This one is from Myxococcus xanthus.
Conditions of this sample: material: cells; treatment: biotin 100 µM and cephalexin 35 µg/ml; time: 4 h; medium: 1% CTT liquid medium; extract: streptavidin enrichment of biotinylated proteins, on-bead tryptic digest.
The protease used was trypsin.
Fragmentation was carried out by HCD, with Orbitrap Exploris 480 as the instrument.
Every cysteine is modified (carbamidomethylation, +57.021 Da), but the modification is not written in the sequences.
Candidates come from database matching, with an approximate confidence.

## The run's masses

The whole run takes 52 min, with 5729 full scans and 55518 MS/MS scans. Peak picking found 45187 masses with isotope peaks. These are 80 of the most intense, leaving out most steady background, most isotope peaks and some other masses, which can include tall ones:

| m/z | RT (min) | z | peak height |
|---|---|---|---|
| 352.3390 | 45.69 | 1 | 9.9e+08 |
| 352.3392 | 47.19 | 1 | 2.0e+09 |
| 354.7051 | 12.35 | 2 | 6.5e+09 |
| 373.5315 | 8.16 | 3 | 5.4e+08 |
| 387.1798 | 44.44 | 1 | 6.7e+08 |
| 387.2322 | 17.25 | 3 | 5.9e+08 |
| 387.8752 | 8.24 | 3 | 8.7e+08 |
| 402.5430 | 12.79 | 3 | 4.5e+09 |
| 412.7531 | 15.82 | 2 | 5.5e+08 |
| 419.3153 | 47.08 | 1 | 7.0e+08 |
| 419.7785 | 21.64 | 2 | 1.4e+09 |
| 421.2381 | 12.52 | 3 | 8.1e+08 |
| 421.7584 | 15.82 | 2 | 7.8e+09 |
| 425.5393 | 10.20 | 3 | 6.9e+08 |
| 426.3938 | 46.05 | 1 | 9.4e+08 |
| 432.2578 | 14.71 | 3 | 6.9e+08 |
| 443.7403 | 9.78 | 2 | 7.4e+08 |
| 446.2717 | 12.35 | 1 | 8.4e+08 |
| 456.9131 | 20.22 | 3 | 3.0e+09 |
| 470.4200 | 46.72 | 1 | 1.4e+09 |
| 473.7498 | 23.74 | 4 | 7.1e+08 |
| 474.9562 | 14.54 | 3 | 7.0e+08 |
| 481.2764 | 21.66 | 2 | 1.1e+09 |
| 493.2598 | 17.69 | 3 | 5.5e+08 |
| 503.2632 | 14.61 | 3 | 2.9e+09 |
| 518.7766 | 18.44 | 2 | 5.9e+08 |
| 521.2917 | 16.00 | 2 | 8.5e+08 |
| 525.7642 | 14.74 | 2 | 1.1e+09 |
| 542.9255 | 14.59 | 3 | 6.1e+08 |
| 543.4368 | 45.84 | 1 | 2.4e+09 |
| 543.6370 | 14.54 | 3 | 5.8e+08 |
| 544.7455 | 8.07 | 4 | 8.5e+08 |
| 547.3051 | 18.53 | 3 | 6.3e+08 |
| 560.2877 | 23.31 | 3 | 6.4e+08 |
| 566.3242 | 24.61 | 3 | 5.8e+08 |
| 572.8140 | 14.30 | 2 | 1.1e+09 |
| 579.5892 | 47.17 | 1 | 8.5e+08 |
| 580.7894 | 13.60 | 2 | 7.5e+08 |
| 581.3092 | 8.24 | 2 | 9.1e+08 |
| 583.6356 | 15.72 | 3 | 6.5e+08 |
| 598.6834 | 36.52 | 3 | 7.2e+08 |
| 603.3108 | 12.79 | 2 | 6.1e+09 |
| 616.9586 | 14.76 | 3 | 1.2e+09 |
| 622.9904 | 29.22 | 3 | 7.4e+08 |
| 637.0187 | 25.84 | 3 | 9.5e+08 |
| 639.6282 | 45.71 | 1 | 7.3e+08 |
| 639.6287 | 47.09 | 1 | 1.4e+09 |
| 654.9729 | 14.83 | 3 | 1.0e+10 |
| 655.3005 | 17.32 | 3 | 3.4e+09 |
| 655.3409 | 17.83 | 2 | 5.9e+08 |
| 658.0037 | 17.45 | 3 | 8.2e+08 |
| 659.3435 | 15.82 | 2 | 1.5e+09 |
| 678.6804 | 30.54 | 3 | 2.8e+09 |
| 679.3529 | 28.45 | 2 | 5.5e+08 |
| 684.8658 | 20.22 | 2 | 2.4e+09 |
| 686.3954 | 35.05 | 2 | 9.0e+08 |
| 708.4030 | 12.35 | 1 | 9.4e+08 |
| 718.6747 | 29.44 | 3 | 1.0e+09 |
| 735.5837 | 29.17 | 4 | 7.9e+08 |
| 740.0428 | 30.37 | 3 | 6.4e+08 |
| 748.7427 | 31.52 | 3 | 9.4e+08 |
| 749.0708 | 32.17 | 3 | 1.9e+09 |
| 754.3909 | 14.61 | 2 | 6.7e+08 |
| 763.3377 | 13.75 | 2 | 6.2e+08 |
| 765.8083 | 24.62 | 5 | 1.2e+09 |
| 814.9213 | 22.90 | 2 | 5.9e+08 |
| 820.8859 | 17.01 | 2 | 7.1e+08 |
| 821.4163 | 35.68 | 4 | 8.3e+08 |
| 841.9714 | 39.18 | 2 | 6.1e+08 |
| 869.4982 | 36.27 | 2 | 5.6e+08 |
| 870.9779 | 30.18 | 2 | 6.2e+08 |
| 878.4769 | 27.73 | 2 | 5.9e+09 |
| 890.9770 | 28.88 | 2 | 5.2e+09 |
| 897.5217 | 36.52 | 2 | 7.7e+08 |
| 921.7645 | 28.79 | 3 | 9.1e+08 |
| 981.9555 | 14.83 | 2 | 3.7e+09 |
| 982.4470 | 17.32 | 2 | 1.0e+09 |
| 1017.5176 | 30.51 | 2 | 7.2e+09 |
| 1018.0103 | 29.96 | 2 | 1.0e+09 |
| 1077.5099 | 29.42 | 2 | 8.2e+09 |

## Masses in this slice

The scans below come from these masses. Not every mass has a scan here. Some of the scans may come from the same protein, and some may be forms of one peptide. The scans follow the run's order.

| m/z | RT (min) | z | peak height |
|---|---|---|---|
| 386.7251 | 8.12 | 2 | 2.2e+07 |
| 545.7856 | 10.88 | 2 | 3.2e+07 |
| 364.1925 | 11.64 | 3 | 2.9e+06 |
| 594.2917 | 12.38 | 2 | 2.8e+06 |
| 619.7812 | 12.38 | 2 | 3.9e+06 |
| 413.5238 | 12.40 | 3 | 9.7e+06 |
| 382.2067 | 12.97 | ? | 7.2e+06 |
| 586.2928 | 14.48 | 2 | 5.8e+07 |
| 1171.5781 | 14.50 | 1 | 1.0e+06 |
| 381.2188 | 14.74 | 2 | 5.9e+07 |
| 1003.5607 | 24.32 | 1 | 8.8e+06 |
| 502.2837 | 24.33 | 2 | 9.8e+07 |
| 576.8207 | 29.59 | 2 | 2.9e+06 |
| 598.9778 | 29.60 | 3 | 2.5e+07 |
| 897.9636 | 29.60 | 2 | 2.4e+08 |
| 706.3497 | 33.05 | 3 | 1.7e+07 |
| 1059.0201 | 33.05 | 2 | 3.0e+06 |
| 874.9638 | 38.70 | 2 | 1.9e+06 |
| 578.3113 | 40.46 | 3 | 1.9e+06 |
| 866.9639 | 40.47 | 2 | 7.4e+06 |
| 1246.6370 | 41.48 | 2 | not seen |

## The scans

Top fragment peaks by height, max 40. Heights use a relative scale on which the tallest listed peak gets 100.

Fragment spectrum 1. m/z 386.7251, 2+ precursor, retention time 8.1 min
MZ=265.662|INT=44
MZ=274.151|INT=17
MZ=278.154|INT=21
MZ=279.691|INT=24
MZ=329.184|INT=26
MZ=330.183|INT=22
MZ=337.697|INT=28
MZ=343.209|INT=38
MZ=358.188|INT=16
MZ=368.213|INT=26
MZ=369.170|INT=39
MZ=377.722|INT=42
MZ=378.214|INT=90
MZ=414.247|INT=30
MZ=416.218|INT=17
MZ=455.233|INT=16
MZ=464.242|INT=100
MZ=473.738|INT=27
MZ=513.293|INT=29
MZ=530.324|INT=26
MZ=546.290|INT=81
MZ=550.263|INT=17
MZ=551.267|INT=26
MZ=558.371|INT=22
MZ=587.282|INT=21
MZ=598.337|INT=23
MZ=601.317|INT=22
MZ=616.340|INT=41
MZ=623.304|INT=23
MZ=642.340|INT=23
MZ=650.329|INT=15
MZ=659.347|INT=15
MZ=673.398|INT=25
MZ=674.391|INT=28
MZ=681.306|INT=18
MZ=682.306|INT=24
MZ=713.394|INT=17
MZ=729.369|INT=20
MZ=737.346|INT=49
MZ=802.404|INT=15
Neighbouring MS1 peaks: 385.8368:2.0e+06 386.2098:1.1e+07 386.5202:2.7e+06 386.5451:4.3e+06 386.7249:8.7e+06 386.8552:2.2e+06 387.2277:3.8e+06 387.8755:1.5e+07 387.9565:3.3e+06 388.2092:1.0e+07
Proposed peptides:
#1 RSLGPSR (good, 95%)
From: exoribonuclease II (MXAN_0024, Q1DGB6)
Annotated peaks: 378.214 (precursor-NH3++); 377.722 (precursor-H2O++); 616.340 (y6); 414.247 (b4); 598.337 (b6); 416.218 (y4)

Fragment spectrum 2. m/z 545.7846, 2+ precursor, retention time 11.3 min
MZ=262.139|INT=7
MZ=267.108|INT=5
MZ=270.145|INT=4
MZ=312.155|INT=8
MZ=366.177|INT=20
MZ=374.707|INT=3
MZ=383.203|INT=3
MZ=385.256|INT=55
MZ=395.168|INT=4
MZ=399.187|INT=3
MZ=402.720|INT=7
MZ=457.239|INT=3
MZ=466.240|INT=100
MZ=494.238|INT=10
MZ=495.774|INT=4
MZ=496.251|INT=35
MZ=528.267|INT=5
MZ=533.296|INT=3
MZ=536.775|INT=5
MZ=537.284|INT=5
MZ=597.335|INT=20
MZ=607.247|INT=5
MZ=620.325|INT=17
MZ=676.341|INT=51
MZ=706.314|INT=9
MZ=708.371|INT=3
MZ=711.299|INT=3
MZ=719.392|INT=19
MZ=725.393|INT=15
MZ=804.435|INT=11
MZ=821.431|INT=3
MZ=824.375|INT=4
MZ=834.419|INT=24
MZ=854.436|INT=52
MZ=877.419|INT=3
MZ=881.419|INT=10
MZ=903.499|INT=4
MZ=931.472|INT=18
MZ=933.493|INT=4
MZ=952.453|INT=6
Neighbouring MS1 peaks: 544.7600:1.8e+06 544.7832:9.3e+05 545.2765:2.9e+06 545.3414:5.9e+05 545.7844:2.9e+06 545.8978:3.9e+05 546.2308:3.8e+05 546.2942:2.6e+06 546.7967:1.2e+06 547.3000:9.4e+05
Proposed peptides:
#1 VHEQPDPLR (firm, 99%)
From: exoribonuclease II (MXAN_0024, Q1DGB6)
Annotated peaks: 466.240 (a4); 385.256 (y3); 854.436 (y7); 496.251 (y8++); 597.335 (y5); 366.177 (b3); 725.393 (y6); 494.238 (b4); 706.314 (b6); 536.775 (precursor-H2O++); 395.168 (internal-HEQ); 708.371 (y6-NH3)
Probable second peptide in the scan: SAPDVSTAVDK, charge 2, m/z 545.27; its peaks: 262.139 (y2); 533.296 (y5); 620.325 (y6); 719.392 (y7); 834.419 (y8); 931.472 (y9)

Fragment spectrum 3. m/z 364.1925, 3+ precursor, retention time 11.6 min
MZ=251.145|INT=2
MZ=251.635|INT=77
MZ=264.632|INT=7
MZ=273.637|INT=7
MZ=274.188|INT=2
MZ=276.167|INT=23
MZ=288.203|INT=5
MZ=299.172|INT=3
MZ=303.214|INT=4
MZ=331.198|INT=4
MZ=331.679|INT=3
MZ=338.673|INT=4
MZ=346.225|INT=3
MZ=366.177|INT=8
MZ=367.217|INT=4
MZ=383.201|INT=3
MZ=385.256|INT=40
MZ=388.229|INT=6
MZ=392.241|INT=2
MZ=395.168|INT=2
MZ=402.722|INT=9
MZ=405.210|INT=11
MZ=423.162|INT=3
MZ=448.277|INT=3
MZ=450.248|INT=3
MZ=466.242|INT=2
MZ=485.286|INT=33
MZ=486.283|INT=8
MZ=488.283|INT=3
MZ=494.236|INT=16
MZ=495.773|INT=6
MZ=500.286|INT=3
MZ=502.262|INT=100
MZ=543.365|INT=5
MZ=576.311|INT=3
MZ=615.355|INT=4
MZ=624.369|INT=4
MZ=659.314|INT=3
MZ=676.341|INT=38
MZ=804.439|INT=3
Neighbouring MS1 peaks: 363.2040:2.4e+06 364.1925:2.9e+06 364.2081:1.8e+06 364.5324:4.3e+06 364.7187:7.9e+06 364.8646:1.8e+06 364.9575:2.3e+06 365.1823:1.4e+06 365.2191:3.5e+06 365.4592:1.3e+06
The same neutral mass as scan 2, at another charge and at about the same time. Recurring here: that scan's b3, b4 and y3.
Proposed peptides:
#1 VHEQPDPLR (firm, 98%)
From: exoribonuclease II (MXAN_0024, Q1DGB6)
Annotated peaks: 385.256 (y3); 494.236 (b4); 366.177 (b3); 288.203 (y2); 500.286 (y4); 299.172 (y5++); 466.242 (a4)

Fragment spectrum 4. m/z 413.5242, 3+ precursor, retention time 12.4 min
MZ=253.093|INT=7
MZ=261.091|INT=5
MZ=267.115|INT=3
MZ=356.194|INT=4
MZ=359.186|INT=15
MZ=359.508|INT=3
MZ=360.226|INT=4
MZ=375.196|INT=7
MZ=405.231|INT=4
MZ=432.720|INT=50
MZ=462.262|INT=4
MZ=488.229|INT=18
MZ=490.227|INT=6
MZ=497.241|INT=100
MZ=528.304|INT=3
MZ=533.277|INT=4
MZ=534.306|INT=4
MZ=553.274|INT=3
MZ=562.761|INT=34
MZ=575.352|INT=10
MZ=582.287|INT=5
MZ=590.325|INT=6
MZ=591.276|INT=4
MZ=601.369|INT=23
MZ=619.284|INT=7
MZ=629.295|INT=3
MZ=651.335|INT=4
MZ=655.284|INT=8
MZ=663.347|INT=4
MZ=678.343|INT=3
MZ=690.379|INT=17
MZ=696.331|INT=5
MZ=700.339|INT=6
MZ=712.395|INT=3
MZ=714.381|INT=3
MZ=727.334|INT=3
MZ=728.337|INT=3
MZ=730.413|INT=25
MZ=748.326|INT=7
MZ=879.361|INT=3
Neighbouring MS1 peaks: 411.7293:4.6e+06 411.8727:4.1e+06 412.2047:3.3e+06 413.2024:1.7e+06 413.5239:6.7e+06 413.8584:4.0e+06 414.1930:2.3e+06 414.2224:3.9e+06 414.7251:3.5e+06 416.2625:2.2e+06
Proposed peptides:
#1 GGMEFARDEAR (firm, 99%)
From: exoribonuclease II (MXAN_0024, Q1DGB6)
Annotated peaks: 497.241 (y8++); 432.720 (y7++); 562.761 (y9++); 359.186 (y6++); 375.196 (y3); 490.227 (y4); 700.339 (y6-NH3); 261.091 (internal-ME); 591.276 (y10++); 629.295 (y5-NH3)

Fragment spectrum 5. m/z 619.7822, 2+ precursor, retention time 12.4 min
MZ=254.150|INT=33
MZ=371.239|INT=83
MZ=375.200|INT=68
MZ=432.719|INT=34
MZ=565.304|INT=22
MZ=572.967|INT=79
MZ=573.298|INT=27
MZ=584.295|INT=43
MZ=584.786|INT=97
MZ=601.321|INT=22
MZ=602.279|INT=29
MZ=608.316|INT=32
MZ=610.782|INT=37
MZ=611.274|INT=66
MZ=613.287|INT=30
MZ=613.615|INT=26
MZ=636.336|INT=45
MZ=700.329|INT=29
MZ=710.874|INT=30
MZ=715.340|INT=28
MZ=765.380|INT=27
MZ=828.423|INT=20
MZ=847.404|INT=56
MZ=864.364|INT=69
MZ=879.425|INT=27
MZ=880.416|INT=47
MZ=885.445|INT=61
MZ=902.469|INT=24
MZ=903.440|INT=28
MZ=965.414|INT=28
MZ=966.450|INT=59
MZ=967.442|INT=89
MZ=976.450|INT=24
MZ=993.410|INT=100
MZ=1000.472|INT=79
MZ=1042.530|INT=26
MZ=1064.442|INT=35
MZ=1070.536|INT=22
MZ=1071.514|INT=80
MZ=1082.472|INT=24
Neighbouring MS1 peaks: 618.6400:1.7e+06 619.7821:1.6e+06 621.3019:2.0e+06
Proposed peptides:
#1 GGMEFARDEAR (good, 90%)
From: exoribonuclease II (MXAN_0024, Q1DGB6)
Annotated peaks: 993.410 (b9); 864.364 (b8); 375.200 (y3); 611.274 (precursor-NH3++); 847.404 (y7-NH3); 610.782 (precursor-H2O++); 1064.442 (b10); 432.719 (y7++); 700.329 (y6-NH3); 965.414 (a9); 976.450 (y8-NH3)
Probable second peptide in the scan: ASISNEATGM[+15.9949]IK, charge 2, m/z 619.31; its peaks: 565.304 (y5); 602.279 (b6); 636.336 (y6); 765.380 (y7); 879.425 (y8); 966.450 (y9)

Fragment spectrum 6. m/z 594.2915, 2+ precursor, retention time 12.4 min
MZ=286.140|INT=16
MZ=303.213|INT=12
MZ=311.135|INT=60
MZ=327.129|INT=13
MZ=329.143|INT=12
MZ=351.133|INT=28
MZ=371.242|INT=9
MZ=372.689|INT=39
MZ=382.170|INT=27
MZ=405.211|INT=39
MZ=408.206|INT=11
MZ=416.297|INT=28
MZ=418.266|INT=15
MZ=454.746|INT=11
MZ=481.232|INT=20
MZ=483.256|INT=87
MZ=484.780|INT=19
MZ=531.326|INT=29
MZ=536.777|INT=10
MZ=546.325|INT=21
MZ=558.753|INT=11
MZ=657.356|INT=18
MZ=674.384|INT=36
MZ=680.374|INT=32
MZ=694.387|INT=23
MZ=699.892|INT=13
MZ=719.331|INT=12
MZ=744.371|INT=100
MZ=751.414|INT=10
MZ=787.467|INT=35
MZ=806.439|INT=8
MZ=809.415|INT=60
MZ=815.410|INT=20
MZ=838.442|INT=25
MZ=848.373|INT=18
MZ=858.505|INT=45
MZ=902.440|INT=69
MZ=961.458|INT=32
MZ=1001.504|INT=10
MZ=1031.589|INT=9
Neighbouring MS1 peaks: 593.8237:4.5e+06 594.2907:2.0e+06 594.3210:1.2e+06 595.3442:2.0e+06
Proposed peptides:
#1 GEVSAPM[+15.9949]EPVR (firm, 99%)
From: exoribonuclease II (MXAN_0024, Q1DGB6)
Annotated peaks: 744.371 (y6); 483.256 (y4-NH3); 902.440 (y8); 372.689 (y6++); 680.374 (y6-CH4SO); 838.442 (y8-CH4SO); 815.410 (y7); 286.140 (b3); 408.206 (y7++); 1001.504 (y9); 751.414 (y7-CH4SO); 371.242 (y3)
Probable second peptide in the scan: EAQALQQSIAK, charge 2, m/z 593.82; its peaks: 329.143 (b3); 418.266 (y4); 546.325 (y5); 674.384 (y6); 787.467 (y7); 858.505 (y8)

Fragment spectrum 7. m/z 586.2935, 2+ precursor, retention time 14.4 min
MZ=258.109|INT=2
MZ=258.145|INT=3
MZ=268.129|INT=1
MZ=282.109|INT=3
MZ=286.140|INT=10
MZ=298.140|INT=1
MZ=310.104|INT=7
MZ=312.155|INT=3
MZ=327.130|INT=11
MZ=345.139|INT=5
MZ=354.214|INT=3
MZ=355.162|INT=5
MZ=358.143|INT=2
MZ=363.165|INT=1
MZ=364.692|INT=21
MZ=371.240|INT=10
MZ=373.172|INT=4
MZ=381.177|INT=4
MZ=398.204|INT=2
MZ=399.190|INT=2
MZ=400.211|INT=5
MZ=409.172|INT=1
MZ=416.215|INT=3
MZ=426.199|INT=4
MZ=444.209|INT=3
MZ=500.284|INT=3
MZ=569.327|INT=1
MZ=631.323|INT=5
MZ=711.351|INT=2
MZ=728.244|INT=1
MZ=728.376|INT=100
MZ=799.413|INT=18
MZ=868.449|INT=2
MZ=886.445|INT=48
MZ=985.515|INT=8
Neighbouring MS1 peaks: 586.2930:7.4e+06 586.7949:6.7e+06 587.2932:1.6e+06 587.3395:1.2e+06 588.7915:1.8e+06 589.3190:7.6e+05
Compared with scan 6, this peptide measures about 16.00 Da lighter. The peaks in common include that scan's b3 and y3. Moved by the same mass, divided by the ion's charge: scan 6's y6 to 728.376, y6++ to 364.692, y7 to 799.413, y7++ to 400.211, y8 to 886.445.
Proposed peptides:
#1 GEVSAPMEPVR (firm, 99%)
From: exoribonuclease II (MXAN_0024, Q1DGB6)
Annotated peaks: 728.376 (y6); 886.445 (y8); 364.692 (y6++); 799.413 (y7); 371.240 (y3); 286.140 (b3); 985.515 (y9); 355.162 (b4-H2O); 631.323 (y5); 400.211 (y7++); 426.199 (b5-H2O); 373.172 (b4); 500.284 (y4); 444.209 (b5); 354.214 (y3-NH3); 258.145 (a3); 416.215 (a5); 711.351 (y6-NH3); 358.143 (internal-PME); 268.129 (b3-H2O)

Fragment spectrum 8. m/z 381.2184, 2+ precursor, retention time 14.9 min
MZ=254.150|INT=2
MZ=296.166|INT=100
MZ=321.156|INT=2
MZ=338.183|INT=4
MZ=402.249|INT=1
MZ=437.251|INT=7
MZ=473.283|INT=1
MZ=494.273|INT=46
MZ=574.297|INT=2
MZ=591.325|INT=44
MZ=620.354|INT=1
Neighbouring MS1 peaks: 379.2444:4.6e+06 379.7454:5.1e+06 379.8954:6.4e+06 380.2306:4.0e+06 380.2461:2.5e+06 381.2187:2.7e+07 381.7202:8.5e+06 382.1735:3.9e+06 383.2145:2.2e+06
Proposed peptides:
#1 GLPGVYR (firm, 99%)
From: exoribonuclease II (MXAN_0024, Q1DGB6)
Annotated peaks: 296.166 (y5++); 494.273 (y4); 591.325 (y5); 437.251 (y3); 338.183 (y2); 321.156 (y2-NH3); 254.150 (internal-PGV); 574.297 (y5-NH3)

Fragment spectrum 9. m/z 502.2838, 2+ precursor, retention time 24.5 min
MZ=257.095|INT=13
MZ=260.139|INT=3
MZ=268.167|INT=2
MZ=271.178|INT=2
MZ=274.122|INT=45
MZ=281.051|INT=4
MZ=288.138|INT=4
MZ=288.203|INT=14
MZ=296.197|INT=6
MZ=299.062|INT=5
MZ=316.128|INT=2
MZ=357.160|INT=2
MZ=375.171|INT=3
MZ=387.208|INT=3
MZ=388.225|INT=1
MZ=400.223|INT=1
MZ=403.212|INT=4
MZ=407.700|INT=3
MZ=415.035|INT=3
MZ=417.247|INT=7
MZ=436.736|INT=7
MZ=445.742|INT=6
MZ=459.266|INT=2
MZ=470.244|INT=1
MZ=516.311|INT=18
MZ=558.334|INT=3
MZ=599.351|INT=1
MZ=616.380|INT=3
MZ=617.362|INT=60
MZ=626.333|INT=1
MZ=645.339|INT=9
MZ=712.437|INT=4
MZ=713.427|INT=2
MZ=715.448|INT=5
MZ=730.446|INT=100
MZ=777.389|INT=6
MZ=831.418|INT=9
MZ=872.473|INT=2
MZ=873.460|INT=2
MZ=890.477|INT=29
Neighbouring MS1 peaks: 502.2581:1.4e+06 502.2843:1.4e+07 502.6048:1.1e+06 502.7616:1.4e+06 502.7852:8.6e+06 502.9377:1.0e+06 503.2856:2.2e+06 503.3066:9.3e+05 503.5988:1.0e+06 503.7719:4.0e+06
Proposed peptides:
#1 LCLTVELR (firm, 99%)
From: exoribonuclease II (MXAN_0024, Q1DGB6)
Annotated peaks: 730.446 (y6); 617.362 (y5); 274.122 (b2); 890.477 (y7); 516.311 (y4); 288.203 (y2); 417.247 (y3); 436.736 (y7-H2O++); 445.742 (y7++); 712.437 (y6-H2O); 387.208 (b3); 375.171 (internal-CLT); 271.178 (y2-NH3); 872.473 (y7-H2O); 357.160 (internal-CLT-H2O); 599.351 (y5-H2O); 470.244 (b4-H2O); 400.223 (y3-NH3)

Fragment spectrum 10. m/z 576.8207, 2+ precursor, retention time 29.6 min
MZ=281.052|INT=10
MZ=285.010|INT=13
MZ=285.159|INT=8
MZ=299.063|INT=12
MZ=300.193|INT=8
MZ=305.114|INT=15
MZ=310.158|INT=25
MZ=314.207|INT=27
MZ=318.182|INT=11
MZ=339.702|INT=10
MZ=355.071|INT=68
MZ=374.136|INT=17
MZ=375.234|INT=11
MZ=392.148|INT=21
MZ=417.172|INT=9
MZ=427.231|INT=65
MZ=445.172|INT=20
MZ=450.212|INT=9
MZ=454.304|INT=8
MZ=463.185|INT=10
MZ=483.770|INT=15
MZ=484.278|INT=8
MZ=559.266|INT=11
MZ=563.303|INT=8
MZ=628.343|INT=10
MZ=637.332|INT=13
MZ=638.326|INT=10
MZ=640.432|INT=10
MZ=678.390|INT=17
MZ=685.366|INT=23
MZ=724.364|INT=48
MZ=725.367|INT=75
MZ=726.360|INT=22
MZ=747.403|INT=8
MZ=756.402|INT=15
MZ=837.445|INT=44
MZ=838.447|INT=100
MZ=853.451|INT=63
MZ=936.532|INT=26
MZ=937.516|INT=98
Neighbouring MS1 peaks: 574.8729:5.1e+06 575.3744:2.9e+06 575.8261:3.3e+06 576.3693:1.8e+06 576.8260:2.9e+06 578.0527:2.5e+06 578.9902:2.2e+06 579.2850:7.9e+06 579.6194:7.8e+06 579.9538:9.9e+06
Proposed peptides:
#1 SVLPAGPDGALR (good, 90%)
From: exoribonuclease II (MXAN_0024, Q1DGB6)
Annotated peaks: 427.231 (y9++); 853.451 (y9); 685.366 (y7); 756.402 (y8); 483.770 (y10++); 628.343 (y6); 300.193 (b3)

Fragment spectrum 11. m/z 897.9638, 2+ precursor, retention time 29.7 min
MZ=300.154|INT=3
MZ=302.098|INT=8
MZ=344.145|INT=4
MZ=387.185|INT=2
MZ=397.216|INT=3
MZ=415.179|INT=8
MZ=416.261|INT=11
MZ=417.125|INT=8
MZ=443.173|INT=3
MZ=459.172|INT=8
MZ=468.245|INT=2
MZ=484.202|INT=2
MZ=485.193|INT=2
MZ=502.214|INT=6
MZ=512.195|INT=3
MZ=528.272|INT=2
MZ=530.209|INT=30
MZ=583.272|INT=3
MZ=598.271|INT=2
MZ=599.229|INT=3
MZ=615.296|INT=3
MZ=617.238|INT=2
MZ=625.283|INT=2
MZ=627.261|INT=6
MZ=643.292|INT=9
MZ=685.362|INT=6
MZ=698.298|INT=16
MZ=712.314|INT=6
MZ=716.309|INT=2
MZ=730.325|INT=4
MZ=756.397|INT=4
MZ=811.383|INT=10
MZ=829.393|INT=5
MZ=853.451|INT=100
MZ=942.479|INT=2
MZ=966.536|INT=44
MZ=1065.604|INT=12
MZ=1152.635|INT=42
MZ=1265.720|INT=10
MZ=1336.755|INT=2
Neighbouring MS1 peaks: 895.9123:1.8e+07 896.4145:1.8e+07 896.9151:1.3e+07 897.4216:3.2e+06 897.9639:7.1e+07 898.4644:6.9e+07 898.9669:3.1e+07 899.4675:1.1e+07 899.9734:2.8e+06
Compared with scan 10, the neutral mass is about 642.29 Da heavier. Shared peaks include scan 10's y7, y8 and y9. Moved by the same mass: scan 10's b3 to 942.479 (b9 here).
Proposed peptides:
#1 DIDDAISVLPAGPDGALR (firm, 99%)
From: exoribonuclease II (MXAN_0024, Q1DGB6)
Annotated peaks: 853.451 (y9); 966.536 (y10); 1152.635 (y12); 530.209 (b5); 1065.604 (y11); 416.261 (y4); 811.383 (b8-H2O); 1265.720 (y13); 643.292 (b6); 415.179 (internal-IDDA); 302.098 (internal-DDA); 459.172 (b4); 502.214 (a5); 685.362 (y7); 712.314 (b7-H2O); 829.393 (b8); 730.325 (b7); 344.145 (b3); 756.397 (y8); 512.195 (b5-H2O); 615.296 (a6); 300.154 (internal-DAI); 942.479 (b9); 387.185 (internal-DAIS); 625.283 (b6-H2O); 1336.755 (y14)

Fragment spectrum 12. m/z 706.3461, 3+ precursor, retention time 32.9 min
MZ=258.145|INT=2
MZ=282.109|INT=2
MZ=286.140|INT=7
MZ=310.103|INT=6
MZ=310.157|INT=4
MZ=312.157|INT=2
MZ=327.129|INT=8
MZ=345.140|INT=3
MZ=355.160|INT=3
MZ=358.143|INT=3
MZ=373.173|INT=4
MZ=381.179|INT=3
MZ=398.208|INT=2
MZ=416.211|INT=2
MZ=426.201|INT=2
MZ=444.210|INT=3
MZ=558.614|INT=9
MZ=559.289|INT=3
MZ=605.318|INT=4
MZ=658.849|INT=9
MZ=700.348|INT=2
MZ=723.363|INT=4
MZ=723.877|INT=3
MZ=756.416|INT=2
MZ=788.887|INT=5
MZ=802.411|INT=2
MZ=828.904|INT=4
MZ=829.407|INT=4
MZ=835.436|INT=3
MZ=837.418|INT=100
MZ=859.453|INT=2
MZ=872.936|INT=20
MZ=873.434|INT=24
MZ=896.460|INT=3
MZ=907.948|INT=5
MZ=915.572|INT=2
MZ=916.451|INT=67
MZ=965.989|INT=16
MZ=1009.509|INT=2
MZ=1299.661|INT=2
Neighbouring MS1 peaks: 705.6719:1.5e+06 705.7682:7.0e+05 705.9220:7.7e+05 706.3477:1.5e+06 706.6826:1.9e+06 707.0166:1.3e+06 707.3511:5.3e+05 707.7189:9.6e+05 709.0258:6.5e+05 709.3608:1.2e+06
Compared with scan 7, the neutral mass is about 945.44 Da heavier. Shared peaks include scan 7's b3, b4 and b5. Moved by the same mass, divided by the ion's charge: scan 7's y6++ to 837.418 (y13++ here), y7++ to 872.936 (y14++ here).
Proposed peptides:
#1 GEVSAPMEPVREVMPWFR (firm, 99%)
From: exoribonuclease II (MXAN_0024, Q1DGB6)
Annotated peaks: 837.418 (y13++); 916.451 (y15++); 873.434 (y14++ isotope); 872.936 (y14++); 965.989 (y16++); 658.849 (y10++); 286.140 (b3); 788.887 (y12++); 907.948 (y15-NH3++); 723.363 (y11++); 605.318 (y4); 829.407 (y13-NH3++ isotope); 373.173 (b4); 828.904 (y13-NH3++); 835.436 (y6); 355.160 (b4-H2O); 358.143 (internal-PME); 444.210 (b5); 700.348 (precursor-H2O+++); 416.211 (a5); 426.201 (b5-H2O); 258.145 (a3); 1299.661 (y10-NH3)

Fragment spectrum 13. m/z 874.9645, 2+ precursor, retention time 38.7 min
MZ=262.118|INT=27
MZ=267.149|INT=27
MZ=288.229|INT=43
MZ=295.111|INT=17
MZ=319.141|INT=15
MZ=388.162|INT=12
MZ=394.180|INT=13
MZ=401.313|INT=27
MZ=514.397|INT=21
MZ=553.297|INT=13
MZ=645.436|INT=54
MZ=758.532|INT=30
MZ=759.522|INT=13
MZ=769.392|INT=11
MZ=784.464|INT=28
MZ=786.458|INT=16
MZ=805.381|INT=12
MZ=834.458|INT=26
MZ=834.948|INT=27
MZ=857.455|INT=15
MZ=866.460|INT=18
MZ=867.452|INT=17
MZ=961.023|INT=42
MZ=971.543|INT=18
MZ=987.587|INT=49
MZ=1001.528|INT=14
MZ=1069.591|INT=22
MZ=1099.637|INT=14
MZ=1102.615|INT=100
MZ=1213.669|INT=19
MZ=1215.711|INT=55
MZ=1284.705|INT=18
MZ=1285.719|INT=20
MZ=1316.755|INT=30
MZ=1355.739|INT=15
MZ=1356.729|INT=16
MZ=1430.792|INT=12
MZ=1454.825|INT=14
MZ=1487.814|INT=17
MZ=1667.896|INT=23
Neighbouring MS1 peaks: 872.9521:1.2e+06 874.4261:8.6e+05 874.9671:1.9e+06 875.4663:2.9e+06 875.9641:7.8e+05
Proposed peptides:
#1 FM[+15.9949]VAANEAIAGWLLAR (good, 90%)
From: exoribonuclease II (MXAN_0024, Q1DGB6)
Annotated peaks: 1285.719 (y12 isotope); 1213.669 (y11); 1284.705 (y12); 866.460 (precursor-NH3++); 295.111 (b2); 786.458 (y7); 1355.739 (y13); 1454.825 (y14); 1099.637 (y10); 394.180 (b3)

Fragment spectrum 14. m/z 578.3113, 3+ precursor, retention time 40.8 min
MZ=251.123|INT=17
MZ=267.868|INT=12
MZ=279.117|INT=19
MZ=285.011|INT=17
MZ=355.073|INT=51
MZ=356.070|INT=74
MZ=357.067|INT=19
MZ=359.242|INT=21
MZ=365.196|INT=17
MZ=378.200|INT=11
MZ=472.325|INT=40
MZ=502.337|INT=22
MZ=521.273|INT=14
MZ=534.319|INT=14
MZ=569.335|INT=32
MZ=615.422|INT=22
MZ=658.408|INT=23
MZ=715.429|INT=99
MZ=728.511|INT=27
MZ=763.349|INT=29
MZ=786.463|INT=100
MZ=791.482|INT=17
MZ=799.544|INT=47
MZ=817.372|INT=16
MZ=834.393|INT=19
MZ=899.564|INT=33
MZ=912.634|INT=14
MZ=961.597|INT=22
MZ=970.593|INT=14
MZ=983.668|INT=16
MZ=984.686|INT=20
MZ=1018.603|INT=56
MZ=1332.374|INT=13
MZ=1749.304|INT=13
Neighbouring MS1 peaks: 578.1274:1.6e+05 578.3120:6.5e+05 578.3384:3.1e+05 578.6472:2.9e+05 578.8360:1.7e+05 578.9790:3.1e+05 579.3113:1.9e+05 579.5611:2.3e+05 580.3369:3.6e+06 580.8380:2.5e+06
Proposed peptides:
#1 FMVAANEAIAGWLLAR (firm, 99%)
From: exoribonuclease II (MXAN_0024, Q1DGB6)
Annotated peaks: 786.463 (y7); 715.429 (y6); 472.325 (y4); 899.564 (y8); 763.349 (b7); 658.408 (y5); 359.242 (y3); 834.393 (b8); 279.117 (b2); 251.123 (a2); 817.372 (b8-NH3); 970.593 (y9)
Probable second peptide in the scan: ATALALLTLLR, charge 2, m/z 578.38; its peaks: 502.337 (y4); 615.422 (y5); 728.511 (y6); 799.544 (y7); 912.634 (y8); 983.668 (y9)

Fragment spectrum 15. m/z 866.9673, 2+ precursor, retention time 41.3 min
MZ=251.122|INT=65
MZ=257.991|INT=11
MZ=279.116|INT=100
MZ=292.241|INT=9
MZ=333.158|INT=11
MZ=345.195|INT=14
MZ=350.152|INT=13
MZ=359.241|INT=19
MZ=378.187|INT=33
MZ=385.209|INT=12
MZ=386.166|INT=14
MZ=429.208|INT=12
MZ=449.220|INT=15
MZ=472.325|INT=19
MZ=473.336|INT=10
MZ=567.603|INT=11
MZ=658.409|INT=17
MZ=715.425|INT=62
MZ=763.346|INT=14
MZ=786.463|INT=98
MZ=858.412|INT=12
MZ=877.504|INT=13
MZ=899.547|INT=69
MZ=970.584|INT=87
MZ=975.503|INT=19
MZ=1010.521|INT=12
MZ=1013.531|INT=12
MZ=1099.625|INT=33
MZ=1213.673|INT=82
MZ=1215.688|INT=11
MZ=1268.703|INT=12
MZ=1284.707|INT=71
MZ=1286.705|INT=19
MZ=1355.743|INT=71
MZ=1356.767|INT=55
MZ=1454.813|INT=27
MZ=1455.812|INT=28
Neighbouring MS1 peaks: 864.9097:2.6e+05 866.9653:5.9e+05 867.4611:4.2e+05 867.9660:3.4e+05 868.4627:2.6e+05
The same neutral mass as scan 14, in a different charge state. The peaks in common include scan 14's b7, y3, y4, y5, y6, y7, y8 and y9.
Proposed peptides:
#1 FMVAANEAIAGWLLAR (firm, 99%)
From: exoribonuclease II (MXAN_0024, Q1DGB6)
Annotated peaks: 279.116 (b2); 786.463 (y7); 970.584 (y9); 1213.673 (y11); 1284.707 (y12); 1355.743 (y13); 899.547 (y8); 251.122 (a2); 715.425 (y6); 378.187 (b3); 1099.625 (y10); 1455.812 (y14 isotope); 1454.813 (y14); 472.325 (y4); 359.241 (y3); 658.409 (y5); 449.220 (b4); 763.346 (b7); 386.166 (internal-AANE); 385.209 (internal-EAIA)

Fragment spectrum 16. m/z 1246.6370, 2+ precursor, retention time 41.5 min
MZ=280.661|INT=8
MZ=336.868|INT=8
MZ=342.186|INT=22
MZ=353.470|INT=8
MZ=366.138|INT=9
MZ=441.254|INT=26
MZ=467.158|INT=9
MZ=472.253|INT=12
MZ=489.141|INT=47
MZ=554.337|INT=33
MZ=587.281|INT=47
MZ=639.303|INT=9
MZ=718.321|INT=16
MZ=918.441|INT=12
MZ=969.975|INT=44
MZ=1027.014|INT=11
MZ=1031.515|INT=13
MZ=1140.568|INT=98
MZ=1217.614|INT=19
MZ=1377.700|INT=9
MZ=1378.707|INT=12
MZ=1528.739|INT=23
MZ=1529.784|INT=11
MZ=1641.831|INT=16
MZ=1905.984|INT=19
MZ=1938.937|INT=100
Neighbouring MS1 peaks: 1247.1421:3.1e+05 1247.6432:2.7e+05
Proposed peptides:
#1 VLPMLPEALSSHWLSLMPGEER (good, 90%)
From: exoribonuclease II (MXAN_0024, Q1DGB6)
Annotated peaks: 1938.937 (y17); 1140.568 (y20++); 587.281 (y5); 969.975 (y17++); 554.337 (b5); 441.254 (b4); 1528.739 (y13); 342.186 (internal-LPM); 1905.984 (b17); 1217.614 (y10); 718.321 (y6); 1641.831 (y14); 1031.515 (y9); 918.441 (y8)

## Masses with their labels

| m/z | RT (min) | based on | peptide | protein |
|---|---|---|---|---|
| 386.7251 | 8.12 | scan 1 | RSLGPSR | exoribonuclease II (Q1DGB6) |
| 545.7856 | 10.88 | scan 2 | VHEQPDPLR | exoribonuclease II (Q1DGB6) |
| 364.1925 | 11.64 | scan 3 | VHEQPDPLR | exoribonuclease II (Q1DGB6) |
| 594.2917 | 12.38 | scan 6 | GEVSAPM[+15.9949]EPVR | exoribonuclease II (Q1DGB6) |
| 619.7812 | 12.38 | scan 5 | GGMEFARDEAR | exoribonuclease II (Q1DGB6) |
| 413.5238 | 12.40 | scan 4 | GGMEFARDEAR | exoribonuclease II (Q1DGB6) |
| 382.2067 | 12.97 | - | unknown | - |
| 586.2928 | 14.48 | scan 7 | GEVSAPMEPVR | exoribonuclease II (Q1DGB6) |
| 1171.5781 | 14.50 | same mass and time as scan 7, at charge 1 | GEVSAPMEPVR | exoribonuclease II (Q1DGB6) |
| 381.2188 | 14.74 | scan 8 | GLPGVYR | exoribonuclease II (Q1DGB6) |
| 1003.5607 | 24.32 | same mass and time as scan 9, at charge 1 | LCLTVELR | exoribonuclease II (Q1DGB6) |
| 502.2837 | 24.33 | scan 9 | LCLTVELR | exoribonuclease II (Q1DGB6) |
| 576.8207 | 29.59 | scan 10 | SVLPAGPDGALR | exoribonuclease II (Q1DGB6) |
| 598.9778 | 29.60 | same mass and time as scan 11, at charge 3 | DIDDAISVLPAGPDGALR | exoribonuclease II (Q1DGB6) |
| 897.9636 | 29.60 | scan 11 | DIDDAISVLPAGPDGALR | exoribonuclease II (Q1DGB6) |
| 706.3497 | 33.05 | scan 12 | GEVSAPMEPVREVMPWFR | exoribonuclease II (Q1DGB6) |
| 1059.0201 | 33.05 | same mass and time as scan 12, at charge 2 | GEVSAPMEPVREVMPWFR | exoribonuclease II (Q1DGB6) |
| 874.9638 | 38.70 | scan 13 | FM[+15.9949]VAANEAIAGWLLAR | exoribonuclease II (Q1DGB6) |
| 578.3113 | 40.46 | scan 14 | FMVAANEAIAGWLLAR | exoribonuclease II (Q1DGB6) |
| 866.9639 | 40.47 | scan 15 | FMVAANEAIAGWLLAR | exoribonuclease II (Q1DGB6) |
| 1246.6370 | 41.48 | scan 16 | VLPMLPEALSSHWLSLMPGEER | exoribonuclease II (Q1DGB6) |

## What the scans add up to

- Scans 1, 2, 3, 4, 5, 6, 7, 8, 9, 10, 11, 12, 13, 14, 15 and 16: 11 peptides of exoribonuclease II (MXAN_0024, Q1DGB6). These scans cover residues 194-211, 246-275, 310-327, 341-351, 379-410 and 458-464 of its 631 residues.